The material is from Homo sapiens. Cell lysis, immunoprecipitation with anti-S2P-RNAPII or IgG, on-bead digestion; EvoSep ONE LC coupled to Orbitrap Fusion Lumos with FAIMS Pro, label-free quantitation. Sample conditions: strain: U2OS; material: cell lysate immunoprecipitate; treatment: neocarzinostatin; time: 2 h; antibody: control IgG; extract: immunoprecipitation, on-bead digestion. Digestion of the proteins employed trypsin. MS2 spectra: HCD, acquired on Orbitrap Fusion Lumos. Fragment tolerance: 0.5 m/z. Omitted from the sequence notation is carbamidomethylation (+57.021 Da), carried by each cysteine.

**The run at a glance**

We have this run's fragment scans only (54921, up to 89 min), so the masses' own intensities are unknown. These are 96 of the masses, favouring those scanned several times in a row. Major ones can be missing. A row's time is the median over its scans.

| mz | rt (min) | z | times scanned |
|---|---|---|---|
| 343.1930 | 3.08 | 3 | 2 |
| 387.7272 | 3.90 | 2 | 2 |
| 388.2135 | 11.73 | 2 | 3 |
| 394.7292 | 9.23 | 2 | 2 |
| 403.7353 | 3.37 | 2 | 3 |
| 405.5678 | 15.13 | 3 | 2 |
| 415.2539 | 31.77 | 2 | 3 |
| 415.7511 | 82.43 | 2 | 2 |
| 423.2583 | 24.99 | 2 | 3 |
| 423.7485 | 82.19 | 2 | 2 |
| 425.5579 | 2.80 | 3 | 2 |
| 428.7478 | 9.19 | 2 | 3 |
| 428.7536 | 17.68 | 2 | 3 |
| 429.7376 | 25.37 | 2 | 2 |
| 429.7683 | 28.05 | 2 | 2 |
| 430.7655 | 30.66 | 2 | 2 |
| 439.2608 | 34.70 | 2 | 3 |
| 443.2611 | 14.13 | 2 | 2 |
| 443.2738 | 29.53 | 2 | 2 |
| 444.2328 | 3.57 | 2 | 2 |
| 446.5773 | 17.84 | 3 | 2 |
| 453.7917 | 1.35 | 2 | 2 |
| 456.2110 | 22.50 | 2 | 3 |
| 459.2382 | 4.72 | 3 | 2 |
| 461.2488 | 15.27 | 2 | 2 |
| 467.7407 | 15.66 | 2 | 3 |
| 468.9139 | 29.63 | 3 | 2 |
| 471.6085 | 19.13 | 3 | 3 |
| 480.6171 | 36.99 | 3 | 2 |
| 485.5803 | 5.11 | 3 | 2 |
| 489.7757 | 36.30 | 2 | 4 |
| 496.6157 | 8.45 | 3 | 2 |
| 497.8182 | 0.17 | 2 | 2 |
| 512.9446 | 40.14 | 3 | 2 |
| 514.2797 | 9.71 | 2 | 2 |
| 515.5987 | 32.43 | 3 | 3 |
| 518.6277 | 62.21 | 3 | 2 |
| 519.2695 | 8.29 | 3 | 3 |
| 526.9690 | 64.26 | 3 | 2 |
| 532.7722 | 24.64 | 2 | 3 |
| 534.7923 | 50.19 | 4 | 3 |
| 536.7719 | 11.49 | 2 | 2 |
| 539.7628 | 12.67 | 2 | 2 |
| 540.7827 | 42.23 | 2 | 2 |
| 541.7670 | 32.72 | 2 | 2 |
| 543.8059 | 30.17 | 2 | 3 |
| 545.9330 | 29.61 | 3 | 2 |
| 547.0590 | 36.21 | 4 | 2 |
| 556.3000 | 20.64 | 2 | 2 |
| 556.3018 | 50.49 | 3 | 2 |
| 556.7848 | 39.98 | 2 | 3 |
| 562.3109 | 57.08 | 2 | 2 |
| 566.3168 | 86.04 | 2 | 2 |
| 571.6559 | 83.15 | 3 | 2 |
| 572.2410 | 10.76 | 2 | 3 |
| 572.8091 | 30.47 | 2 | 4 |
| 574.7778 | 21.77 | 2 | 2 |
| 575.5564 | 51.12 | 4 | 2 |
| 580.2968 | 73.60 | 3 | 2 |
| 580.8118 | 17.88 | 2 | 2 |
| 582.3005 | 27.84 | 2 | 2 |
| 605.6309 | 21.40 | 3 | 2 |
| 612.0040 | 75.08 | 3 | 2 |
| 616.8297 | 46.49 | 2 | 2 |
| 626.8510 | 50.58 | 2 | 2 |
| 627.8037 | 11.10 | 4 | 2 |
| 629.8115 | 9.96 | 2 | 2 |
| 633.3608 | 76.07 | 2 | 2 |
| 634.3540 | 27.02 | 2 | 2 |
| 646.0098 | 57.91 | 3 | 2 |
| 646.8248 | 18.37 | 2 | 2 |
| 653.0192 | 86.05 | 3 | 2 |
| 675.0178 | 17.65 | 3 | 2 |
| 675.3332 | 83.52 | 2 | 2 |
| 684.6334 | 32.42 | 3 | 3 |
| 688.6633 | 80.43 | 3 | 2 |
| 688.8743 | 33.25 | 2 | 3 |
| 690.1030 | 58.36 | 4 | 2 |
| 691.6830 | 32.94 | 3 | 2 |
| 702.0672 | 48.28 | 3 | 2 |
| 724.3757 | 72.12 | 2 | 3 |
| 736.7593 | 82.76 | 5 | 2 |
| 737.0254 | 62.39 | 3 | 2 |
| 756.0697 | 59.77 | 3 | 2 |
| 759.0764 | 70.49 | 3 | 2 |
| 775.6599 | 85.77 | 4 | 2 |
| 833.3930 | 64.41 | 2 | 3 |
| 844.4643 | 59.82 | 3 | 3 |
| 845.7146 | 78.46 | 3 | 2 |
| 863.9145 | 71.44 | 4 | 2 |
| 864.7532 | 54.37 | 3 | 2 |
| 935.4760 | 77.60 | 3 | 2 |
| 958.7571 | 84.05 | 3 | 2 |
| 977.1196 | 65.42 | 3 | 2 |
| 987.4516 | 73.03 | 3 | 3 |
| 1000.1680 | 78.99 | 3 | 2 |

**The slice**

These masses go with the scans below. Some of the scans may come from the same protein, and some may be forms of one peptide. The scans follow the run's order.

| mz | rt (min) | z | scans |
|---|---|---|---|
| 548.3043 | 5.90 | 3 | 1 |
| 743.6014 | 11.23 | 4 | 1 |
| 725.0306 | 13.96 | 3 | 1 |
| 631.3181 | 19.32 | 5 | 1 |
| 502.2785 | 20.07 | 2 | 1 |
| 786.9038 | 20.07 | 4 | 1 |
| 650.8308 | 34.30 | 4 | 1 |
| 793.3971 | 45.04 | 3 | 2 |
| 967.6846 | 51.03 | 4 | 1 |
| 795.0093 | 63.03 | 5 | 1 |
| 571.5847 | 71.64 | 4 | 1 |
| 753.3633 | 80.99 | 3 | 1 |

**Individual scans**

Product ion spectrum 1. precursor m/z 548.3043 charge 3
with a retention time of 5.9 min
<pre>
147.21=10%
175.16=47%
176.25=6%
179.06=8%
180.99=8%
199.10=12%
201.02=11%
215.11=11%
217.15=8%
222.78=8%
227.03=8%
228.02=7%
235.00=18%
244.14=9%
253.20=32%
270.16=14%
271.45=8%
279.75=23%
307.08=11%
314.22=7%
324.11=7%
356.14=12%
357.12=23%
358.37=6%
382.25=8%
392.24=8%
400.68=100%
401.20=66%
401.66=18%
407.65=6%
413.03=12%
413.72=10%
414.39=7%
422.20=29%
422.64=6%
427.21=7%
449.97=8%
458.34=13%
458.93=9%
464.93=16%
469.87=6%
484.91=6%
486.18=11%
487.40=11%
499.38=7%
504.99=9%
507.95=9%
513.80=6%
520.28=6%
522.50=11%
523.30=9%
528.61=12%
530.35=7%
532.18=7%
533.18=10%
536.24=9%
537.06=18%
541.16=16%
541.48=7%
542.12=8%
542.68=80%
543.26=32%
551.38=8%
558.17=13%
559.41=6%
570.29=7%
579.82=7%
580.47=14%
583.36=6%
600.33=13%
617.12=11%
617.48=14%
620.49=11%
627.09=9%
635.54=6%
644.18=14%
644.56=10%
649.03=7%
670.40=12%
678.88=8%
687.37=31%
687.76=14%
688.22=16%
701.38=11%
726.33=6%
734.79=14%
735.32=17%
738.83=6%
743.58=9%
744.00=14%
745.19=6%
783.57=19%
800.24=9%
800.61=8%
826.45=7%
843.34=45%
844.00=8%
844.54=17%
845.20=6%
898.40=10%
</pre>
Fragment annotation: 175.16 = y1, 222.78 = y3²⁺, 253.20 = b2-NH3, 270.16 = b2, 357.12 = b3, 401.20 = y6²⁺, 422.20 = b7²⁺, 427.21 = y3-NH3, 458.34 = y7²⁺ or a4, 486.18 = b4, 522.50 = y8²⁺, 543.26 = b9²⁺, 558.17 = y4, 600.33 = b5 or b10²⁺, 687.37 = y5, 734.79 = b12²⁺, 800.61 = y6, 843.34 = b7
Peptide candidates:
* LRSENKDIENLRR	99%

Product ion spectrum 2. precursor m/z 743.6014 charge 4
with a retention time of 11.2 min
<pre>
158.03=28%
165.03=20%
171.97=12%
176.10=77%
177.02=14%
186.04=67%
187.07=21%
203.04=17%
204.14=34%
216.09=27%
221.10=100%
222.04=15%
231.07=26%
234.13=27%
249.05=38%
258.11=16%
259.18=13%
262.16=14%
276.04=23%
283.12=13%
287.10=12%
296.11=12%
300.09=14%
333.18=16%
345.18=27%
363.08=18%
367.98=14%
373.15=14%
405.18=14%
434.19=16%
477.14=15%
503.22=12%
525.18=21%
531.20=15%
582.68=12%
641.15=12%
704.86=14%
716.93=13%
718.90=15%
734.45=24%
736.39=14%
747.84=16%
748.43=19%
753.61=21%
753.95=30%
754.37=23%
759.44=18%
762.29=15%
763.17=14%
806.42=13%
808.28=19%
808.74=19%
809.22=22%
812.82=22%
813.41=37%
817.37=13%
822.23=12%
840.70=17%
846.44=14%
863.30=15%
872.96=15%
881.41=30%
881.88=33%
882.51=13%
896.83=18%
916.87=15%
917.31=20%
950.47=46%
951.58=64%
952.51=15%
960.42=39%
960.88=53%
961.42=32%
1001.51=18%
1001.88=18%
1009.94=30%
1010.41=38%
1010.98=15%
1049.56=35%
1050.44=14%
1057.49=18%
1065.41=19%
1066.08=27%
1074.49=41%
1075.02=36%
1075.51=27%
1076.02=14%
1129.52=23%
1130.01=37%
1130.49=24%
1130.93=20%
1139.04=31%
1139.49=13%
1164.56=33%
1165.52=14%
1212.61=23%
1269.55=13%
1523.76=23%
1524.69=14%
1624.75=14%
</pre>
Fragment annotation: 186.04 = y2-H2O, 204.14 = y2, 221.10 = a2, 249.05 = b2, 333.18 = y3, 345.18 = b3-H2O, 363.08 = b3, 434.19 = b4, 531.20 = b5-NH3, 718.90 = y14²⁺, 734.45 = y7, 762.29 = y15²⁺, 808.74 = y23³⁺, 812.82 = y16²⁺, 846.44 = y8-NH3 or y24³⁺, 863.30 = y8, 881.88 = y17²⁺, 916.87 = y18²⁺, 950.47 = y9, 951.58 = y19-H2O²⁺, 960.88 = y19²⁺, 1010.41 = y20²⁺, 1049.56 = y10, 1050.44 = y10 13C, 1074.49 = y21²⁺, 1164.56 = y11, 1165.52 = y11 13C, 1523.76 = y15, 1524.69 = y15 13C, 1624.75 = y16
Peptide candidates:
* FTNANFQEVSAHTSSGKDVSETRGSEGK picked at isotope +1	99%

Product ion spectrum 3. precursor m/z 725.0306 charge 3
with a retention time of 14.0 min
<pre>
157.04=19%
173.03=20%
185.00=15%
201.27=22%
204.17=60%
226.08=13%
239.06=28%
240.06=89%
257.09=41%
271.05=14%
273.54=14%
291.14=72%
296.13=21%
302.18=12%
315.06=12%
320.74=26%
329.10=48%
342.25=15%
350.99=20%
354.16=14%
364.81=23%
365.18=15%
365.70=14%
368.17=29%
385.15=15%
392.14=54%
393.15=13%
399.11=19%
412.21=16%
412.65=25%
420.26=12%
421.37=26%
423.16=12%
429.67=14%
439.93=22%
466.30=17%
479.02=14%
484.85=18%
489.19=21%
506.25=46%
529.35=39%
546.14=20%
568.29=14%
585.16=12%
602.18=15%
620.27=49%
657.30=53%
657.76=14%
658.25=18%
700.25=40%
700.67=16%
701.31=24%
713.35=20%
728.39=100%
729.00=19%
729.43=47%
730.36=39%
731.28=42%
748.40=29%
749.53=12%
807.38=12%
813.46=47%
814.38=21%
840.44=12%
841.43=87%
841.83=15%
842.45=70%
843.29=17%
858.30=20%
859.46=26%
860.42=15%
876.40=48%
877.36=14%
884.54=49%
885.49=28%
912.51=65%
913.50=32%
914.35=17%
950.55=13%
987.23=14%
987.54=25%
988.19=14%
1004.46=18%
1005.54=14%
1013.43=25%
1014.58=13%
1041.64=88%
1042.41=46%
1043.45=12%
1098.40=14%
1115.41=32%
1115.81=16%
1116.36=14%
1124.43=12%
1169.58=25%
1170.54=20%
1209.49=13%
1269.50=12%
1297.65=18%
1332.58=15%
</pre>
Fragment annotation: 201.27 = b3²⁺, 204.17 = y2, 291.14 = y3, 329.10 = b5²⁺, 364.81 = b6²⁺, 392.14 = y4, 393.15 = y4 13C, 421.37 = b7²⁺, 489.19 = y5-NH3, 506.25 = y5, 529.35 = b4, 620.27 = y6, 657.30 = b5, 713.35 = b12²⁺, 728.39 = b6, 731.28 = y7-NH3, 748.40 = y7, 749.53 = y7 13C, 841.43 = b7, 876.40 = y8, 877.36 = y8 13C, 912.51 = b8, 913.50 = b8 13C, 1004.46 = y9, 1005.54 = y9 13C, 1041.64 = b9, 1169.58 = b10, 1170.54 = b10 13C, 1297.65 = b11, 1332.58 = y12
Peptide candidates:
* MRLQQALAEQQQQNNTSGK	99%

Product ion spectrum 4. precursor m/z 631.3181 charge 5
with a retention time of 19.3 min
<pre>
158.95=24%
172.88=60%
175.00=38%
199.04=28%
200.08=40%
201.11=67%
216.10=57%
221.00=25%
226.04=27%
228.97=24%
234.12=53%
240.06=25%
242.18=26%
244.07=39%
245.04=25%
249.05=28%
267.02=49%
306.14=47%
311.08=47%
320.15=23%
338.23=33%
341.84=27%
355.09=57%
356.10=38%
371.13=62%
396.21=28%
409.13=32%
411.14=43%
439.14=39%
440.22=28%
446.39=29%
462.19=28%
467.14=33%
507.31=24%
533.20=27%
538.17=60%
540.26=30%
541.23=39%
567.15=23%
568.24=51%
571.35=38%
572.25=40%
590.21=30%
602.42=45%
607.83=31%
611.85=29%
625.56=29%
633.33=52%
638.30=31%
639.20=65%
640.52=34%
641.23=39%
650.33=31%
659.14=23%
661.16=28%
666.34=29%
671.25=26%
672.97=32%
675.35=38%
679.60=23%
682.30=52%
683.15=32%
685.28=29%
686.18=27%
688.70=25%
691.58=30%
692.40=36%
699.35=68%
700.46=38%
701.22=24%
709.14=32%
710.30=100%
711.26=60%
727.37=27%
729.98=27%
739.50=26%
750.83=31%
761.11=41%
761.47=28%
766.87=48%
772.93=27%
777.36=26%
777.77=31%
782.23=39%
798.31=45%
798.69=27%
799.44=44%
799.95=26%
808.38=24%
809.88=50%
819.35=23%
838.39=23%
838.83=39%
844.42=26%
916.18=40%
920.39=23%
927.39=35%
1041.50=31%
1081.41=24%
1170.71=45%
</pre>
Fragment annotation: 234.12 = y2, 320.15 = b6²⁺, 371.13 = y3, 439.14 = b4, 541.23 = b10²⁺, 568.24 = b5, 571.35 = y5, 639.20 = b6, 685.28 = y12²⁺, 691.58 = y18³⁺, 699.35 = y6, 700.46 = y6 13C, 710.30 = b7, 711.26 = b7 13C, 729.98 = y19³⁺, 798.31 = y7, 808.38 = y14²⁺, 838.39 = b8, 916.18 = y16²⁺, 927.39 = y8, 1041.50 = y9, 1081.41 = b10
Peptide candidates:
* TAEHEAAQQDLQSKFVAKENEVQSLHSK	99%

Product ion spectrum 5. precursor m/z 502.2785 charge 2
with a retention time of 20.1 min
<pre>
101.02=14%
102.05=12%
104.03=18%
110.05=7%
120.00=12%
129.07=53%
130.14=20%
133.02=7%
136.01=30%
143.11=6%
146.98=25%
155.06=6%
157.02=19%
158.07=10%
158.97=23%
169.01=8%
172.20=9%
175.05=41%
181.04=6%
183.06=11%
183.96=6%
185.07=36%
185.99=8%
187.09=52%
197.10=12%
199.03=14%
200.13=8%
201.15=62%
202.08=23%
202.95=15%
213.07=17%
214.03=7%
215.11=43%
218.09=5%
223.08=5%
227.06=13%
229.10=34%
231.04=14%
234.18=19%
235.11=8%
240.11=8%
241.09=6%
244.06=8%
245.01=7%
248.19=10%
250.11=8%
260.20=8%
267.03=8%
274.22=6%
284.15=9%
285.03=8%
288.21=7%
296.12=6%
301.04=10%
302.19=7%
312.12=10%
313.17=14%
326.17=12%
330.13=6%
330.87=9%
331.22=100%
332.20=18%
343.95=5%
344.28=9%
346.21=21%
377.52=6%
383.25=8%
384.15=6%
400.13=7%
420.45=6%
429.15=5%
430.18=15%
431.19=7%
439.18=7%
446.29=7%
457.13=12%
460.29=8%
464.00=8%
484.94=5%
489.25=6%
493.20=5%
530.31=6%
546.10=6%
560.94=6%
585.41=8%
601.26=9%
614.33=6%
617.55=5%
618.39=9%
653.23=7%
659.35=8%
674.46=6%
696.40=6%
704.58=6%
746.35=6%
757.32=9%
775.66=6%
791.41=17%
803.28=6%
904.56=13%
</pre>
Fragment annotation: 104.03 = M immonium, 129.07 = y1-H2O, 146.98 = y1, 201.15 = a2, 229.10 = b2, 234.18 = y2, 312.12 = b3-H2O, 313.17 = y3-H2O or b3-NH3, 330.13 = b3, 331.22 = y3, 430.18 = y4, 674.46 = y6, 904.56 = y8
Peptide candidates:
* VETLMVPSK	99%

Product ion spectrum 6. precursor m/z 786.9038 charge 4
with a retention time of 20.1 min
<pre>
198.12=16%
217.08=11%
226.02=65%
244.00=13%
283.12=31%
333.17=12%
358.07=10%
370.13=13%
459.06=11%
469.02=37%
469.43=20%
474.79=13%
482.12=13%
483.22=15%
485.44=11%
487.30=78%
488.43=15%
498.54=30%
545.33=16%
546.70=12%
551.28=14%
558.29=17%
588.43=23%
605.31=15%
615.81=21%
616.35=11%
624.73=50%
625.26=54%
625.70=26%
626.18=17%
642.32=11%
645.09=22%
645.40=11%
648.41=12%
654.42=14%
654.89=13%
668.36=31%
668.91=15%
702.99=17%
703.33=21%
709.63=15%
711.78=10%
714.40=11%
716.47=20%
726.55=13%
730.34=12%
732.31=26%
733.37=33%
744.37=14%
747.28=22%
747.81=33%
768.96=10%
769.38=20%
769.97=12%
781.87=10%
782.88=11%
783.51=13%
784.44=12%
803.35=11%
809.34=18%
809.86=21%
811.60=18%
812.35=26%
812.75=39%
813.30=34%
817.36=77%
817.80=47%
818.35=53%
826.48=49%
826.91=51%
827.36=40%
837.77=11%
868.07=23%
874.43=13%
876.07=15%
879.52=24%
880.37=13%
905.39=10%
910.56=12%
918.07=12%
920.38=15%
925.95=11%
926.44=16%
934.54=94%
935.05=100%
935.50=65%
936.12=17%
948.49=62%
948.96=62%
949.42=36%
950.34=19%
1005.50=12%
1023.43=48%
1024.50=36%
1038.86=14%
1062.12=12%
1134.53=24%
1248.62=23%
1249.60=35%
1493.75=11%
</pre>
Fragment annotation: 333.17 = y3, 487.30 = y5, 488.43 = y5 13C, 588.43 = y6, 645.40 = y7, 668.36 = b14²⁺, 714.40 = y8-H2O, 732.31 = y8, 747.81 = b16²⁺, 782.88 = b17²⁺, 826.91 = b18²⁺, 879.52 = y9, 905.39 = y19²⁺, 935.05 = y30³⁺, 948.96 = b20²⁺, 1005.50 = y11-H2O or y21²⁺, 1023.43 = y11, 1024.50 = y11 13C, 1134.53 = y12-NH3, 1248.62 = y13, 1493.75 = b16
Peptide candidates:
* GRKPGGGRNPGTTVSAASPFPQGSFSGTPGSVK picked at isotope +1	90%
* GRKPGGGRN(+0.98)PGTTVSAASPFPQGSFSGTPGSVK	5%
The extra dalton could be deamidation or an isotope peak.

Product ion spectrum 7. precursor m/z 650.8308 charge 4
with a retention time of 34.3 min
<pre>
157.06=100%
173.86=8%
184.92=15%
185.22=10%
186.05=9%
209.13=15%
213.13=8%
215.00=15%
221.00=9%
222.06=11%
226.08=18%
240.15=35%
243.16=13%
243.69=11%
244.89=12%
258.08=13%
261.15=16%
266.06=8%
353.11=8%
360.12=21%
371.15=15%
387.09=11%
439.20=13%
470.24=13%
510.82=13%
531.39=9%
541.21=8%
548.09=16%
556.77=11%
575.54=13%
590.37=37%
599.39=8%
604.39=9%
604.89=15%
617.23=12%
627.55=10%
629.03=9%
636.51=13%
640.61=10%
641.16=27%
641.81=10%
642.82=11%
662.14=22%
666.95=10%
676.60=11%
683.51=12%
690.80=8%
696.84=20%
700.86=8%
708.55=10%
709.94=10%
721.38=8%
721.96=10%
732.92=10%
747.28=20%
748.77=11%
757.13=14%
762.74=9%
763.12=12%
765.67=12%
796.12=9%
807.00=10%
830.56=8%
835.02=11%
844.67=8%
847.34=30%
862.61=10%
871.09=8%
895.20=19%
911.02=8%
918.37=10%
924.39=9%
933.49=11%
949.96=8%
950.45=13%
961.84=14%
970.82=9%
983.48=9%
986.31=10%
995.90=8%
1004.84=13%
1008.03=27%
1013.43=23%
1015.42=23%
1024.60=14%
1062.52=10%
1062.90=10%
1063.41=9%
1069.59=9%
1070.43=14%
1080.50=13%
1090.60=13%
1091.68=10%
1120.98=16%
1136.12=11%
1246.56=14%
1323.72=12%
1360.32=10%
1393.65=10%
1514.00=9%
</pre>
Fragment annotation: 157.06 = a2, 184.92 = b2, 261.15 = y2, 590.37 = y5, 604.39 = b10²⁺, 696.84 = y12²⁺ or b12²⁺, 765.67 = y13²⁺, 924.39 = b8-H2O, 1062.90 = b18²⁺, 1070.43 = b9
Peptide candidates:
* AIEKLEEEQHALFARDEDLTNK picked at isotope +1	99%

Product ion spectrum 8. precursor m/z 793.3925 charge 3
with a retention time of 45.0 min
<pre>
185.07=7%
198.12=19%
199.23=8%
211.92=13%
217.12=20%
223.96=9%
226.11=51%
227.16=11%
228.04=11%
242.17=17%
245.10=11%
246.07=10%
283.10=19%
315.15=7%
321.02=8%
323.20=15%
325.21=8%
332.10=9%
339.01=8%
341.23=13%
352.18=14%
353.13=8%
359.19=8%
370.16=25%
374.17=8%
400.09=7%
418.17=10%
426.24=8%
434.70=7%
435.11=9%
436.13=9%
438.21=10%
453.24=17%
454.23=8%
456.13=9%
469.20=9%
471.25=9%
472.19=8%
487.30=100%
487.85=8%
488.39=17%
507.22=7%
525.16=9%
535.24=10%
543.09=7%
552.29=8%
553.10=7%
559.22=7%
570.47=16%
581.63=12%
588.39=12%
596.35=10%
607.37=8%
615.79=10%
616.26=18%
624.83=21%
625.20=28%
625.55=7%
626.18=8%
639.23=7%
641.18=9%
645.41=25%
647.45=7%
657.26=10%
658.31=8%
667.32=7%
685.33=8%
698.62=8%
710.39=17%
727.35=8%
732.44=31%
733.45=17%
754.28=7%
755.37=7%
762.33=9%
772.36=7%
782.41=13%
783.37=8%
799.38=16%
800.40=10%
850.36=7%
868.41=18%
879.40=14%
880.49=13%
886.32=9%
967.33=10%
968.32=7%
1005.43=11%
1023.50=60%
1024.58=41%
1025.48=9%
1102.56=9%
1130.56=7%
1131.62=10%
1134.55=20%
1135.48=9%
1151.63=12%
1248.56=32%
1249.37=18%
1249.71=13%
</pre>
Fragment annotation: 315.15 = y3-H2O, 323.20 = y7²⁺, 352.18 = b4-H2O, 370.16 = b4, 453.24 = b5-H2O, 471.25 = b5, 487.30 = y5, 552.29 = b6-H2O, 588.39 = y6, 624.83 = y13²⁺, 639.23 = b7-H2O, 645.41 = y7, 657.26 = b7, 710.39 = b8-H2O, 732.44 = y8, 733.45 = y8 13C, 782.41 = b9-NH3, 783.37 = b9-NH3 13C, 799.38 = b9, 800.40 = b9 13C, 868.41 = b10-H2O, 879.40 = y9, 1023.50 = y11, 1024.58 = y11 13C, 1130.56 = b12, 1134.55 = y12-NH3, 1135.48 = y12-NH3 13C, 1151.63 = y12, 1248.56 = y13, 1249.37 = y13 13C
Peptide candidates:
* NPGTTVSAASPFPQGSFSGTPGSVK	99%

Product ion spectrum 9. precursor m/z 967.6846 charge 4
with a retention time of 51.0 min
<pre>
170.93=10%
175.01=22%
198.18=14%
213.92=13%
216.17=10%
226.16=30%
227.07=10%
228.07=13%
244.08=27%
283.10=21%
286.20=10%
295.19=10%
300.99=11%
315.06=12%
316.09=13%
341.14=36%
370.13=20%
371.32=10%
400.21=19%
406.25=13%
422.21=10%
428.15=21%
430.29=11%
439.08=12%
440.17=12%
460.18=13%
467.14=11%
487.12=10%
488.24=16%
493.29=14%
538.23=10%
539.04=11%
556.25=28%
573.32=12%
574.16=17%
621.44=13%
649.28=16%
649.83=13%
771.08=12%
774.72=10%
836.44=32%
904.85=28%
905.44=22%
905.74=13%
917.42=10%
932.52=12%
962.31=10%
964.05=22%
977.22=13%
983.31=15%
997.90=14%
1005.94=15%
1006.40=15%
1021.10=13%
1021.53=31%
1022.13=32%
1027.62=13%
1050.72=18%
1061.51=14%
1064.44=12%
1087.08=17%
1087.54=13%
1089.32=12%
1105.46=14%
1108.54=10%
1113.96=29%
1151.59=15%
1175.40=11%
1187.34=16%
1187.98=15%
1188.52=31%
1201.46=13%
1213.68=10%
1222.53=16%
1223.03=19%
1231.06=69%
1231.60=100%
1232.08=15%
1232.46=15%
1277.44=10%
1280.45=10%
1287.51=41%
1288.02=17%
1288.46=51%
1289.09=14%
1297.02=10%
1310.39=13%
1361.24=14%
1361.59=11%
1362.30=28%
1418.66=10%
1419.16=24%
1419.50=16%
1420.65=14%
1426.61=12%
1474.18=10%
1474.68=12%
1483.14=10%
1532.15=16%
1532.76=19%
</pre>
Fragment annotation: 175.01 = b2, 244.08 = b3-H2O, 406.25 = y4 or b5, 493.29 = y5 or b6, 621.44 = y6, 836.44 = y8, 1005.94 = y18²⁺, 1021.53 = y27³⁺ or b20-H2O²⁺, 1113.96 = y20²⁺, 1231.06 = y22²⁺, 1287.51 = y23²⁺, 1361.24 = y24²⁺, 1418.66 = y25²⁺
Peptide candidates:
* SSSGSSVQSPQDFLSFTDSDLRNDSYSHSQQSSATK	99%

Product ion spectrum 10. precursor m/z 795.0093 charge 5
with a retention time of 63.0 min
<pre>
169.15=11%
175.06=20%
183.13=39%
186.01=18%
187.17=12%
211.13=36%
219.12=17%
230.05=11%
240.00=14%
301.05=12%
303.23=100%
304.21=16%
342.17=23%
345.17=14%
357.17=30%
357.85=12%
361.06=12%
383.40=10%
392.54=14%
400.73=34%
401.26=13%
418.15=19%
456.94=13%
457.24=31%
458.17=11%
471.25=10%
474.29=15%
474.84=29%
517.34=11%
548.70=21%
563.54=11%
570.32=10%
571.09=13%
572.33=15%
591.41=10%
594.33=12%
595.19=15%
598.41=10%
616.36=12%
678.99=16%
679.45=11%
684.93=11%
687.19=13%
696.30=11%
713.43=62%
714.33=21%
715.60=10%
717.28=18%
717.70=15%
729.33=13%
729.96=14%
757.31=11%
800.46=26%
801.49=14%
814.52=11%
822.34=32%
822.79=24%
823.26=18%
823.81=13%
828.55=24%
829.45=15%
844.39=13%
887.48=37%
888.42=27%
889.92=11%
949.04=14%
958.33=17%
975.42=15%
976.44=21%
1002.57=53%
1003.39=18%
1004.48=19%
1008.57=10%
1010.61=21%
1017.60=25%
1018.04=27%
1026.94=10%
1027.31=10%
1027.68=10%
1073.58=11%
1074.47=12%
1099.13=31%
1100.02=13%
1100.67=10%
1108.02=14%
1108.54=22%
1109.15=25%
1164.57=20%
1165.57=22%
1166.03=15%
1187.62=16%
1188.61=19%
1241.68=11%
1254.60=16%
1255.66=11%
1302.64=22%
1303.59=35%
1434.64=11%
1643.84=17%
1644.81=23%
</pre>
Fragment annotation: 175.06 = y1, 303.23 = y2, 357.17 = a3, 400.73 = y7²⁺, 418.15 = y3, 517.34 = y4, 594.33 = y11²⁺, 598.41 = y5-H2O or b5-NH3, 616.36 = y5, 713.43 = y6, 714.33 = y6 13C, 729.33 = b6, 800.46 = y7, 801.49 = y7 13C, 822.34 = y15²⁺, 828.55 = b7, 829.45 = b7 13C, 887.48 = y8, 1002.57 = y9, 1003.39 = y9 13C, 1017.60 = b18-H2O²⁺, 1073.58 = y10, 1099.13 = b19-H2O²⁺, 1108.54 = b19²⁺, 1164.57 = b20²⁺, 1165.57 = y21²⁺, 1187.62 = y11, 1302.64 = y12, 1643.84 = y15
Peptide candidates:
* KQKTENVFVDEPLIHATTYIPLMDNADSSPVVDKR	99%

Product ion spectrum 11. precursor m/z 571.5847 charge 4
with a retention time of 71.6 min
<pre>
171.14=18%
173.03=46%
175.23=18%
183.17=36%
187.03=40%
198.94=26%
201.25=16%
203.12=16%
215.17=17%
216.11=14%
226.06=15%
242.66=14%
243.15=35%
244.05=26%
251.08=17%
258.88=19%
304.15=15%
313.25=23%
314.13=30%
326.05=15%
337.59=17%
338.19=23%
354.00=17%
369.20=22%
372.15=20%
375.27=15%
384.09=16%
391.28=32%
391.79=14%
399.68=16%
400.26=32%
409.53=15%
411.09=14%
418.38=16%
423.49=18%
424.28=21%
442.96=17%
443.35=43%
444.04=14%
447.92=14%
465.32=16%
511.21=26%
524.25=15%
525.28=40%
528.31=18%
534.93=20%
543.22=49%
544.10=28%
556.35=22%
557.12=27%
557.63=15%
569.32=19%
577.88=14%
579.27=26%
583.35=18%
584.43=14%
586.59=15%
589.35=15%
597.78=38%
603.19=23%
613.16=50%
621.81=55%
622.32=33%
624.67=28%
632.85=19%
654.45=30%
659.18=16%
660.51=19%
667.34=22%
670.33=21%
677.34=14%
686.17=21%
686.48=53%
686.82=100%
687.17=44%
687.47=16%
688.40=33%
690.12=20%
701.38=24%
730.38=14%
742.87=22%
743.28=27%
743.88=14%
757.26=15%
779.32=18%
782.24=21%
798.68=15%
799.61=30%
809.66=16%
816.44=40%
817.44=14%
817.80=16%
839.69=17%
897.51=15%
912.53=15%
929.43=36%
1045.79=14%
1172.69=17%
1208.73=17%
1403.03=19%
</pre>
Fragment annotation: 391.28 = y10³⁺ or b7-H2O²⁺, 400.26 = b7²⁺, 557.12 = b10²⁺, 586.59 = y10²⁺, 589.35 = y5, 622.32 = y11²⁺, 686.82 = y12²⁺, 743.28 = y13²⁺, 798.68 = b14²⁺, 816.44 = y7, 817.44 = y7 13C, 912.53 = b8, 929.43 = y8
Peptide candidates:
* IKSVEELLEAELLKVANKEK	99%

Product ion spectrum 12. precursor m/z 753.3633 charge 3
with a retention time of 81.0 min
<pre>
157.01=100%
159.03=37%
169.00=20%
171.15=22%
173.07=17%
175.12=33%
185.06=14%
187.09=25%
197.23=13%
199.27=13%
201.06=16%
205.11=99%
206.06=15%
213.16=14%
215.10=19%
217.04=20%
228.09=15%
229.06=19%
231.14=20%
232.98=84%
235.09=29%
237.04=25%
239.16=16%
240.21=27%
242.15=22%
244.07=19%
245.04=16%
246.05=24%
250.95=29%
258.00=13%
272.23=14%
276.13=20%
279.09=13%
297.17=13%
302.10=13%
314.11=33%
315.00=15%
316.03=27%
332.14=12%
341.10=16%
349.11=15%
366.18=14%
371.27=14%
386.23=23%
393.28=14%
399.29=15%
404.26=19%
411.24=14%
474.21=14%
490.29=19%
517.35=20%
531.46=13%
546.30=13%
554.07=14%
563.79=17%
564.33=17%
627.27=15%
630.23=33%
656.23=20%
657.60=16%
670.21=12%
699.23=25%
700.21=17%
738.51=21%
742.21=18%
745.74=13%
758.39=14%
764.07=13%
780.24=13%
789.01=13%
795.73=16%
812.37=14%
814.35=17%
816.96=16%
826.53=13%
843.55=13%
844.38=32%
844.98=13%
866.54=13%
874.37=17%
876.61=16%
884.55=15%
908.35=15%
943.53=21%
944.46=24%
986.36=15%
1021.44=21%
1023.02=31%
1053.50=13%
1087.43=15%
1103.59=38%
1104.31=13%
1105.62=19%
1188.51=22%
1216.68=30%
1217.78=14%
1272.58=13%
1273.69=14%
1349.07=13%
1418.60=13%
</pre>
Fragment annotation: 205.11 = a2, 232.98 = b2, 258.00 = y2-H2O, 276.13 = y2, 404.26 = y3, 517.35 = y4, 630.23 = y5, 844.38 = y7, 874.37 = y15²⁺, 943.53 = y8, 1103.59 = y9, 1216.68 = y10, 1217.78 = y10 13C
Peptide candidates:
* TMMFSEDEALCVVDLLKEK	99%

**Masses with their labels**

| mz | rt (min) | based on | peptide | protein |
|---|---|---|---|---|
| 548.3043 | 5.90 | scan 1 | LRSENKDIENLRR | KTN1 |
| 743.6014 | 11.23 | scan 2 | FTNANFQEVSAHTSSGKDVSETRGSEGK picked at isotope +1 | MLLT10 |
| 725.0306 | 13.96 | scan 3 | MRLQQALAEQQQQNNTSGK | MED31 |
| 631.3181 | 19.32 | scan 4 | TAEHEAAQQDLQSKFVAKENEVQSLHSK | KTN1 |
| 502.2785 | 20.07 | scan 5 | VETLMVPSK | KTN1 |
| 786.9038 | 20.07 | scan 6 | GRKPGGGRNPGTTVSAASPFPQGSFSGTPGSVK picked at isotope +1 | MLLT10 |
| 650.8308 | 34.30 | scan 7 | AIEKLEEEQHALFARDEDLTNK picked at isotope +1 | IKBIP |
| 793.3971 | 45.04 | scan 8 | NPGTTVSAASPFPQGSFSGTPGSVK | MLLT10 |
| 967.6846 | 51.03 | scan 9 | SSSGSSVQSPQDFLSFTDSDLRNDSYSHSQQSSATK | MLLT10 |
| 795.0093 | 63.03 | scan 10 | KQKTENVFVDEPLIHATTYIPLMDNADSSPVVDKR | KTN1 |
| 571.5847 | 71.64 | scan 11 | IKSVEELLEAELLKVANKEK | KTN1 |
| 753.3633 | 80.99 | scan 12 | TMMFSEDEALCVVDLLKEK | KTN1 |

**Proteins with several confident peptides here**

- Scans 1, 4, 5, 10, 11 and 12: 6 peptides of Kinectin (KTN1, Q86UP2). These scans cover residues 181-189, 215-249, 293-311, 508-535, 810-829 and 1192-1204 of its 1357 residues.
- Scans 2, 6, 8 and 9: 4 peptides of Protein AF-10 (MLLT10, P55197). These scans cover residues 289-316 and 329-397 of its 1068 residues.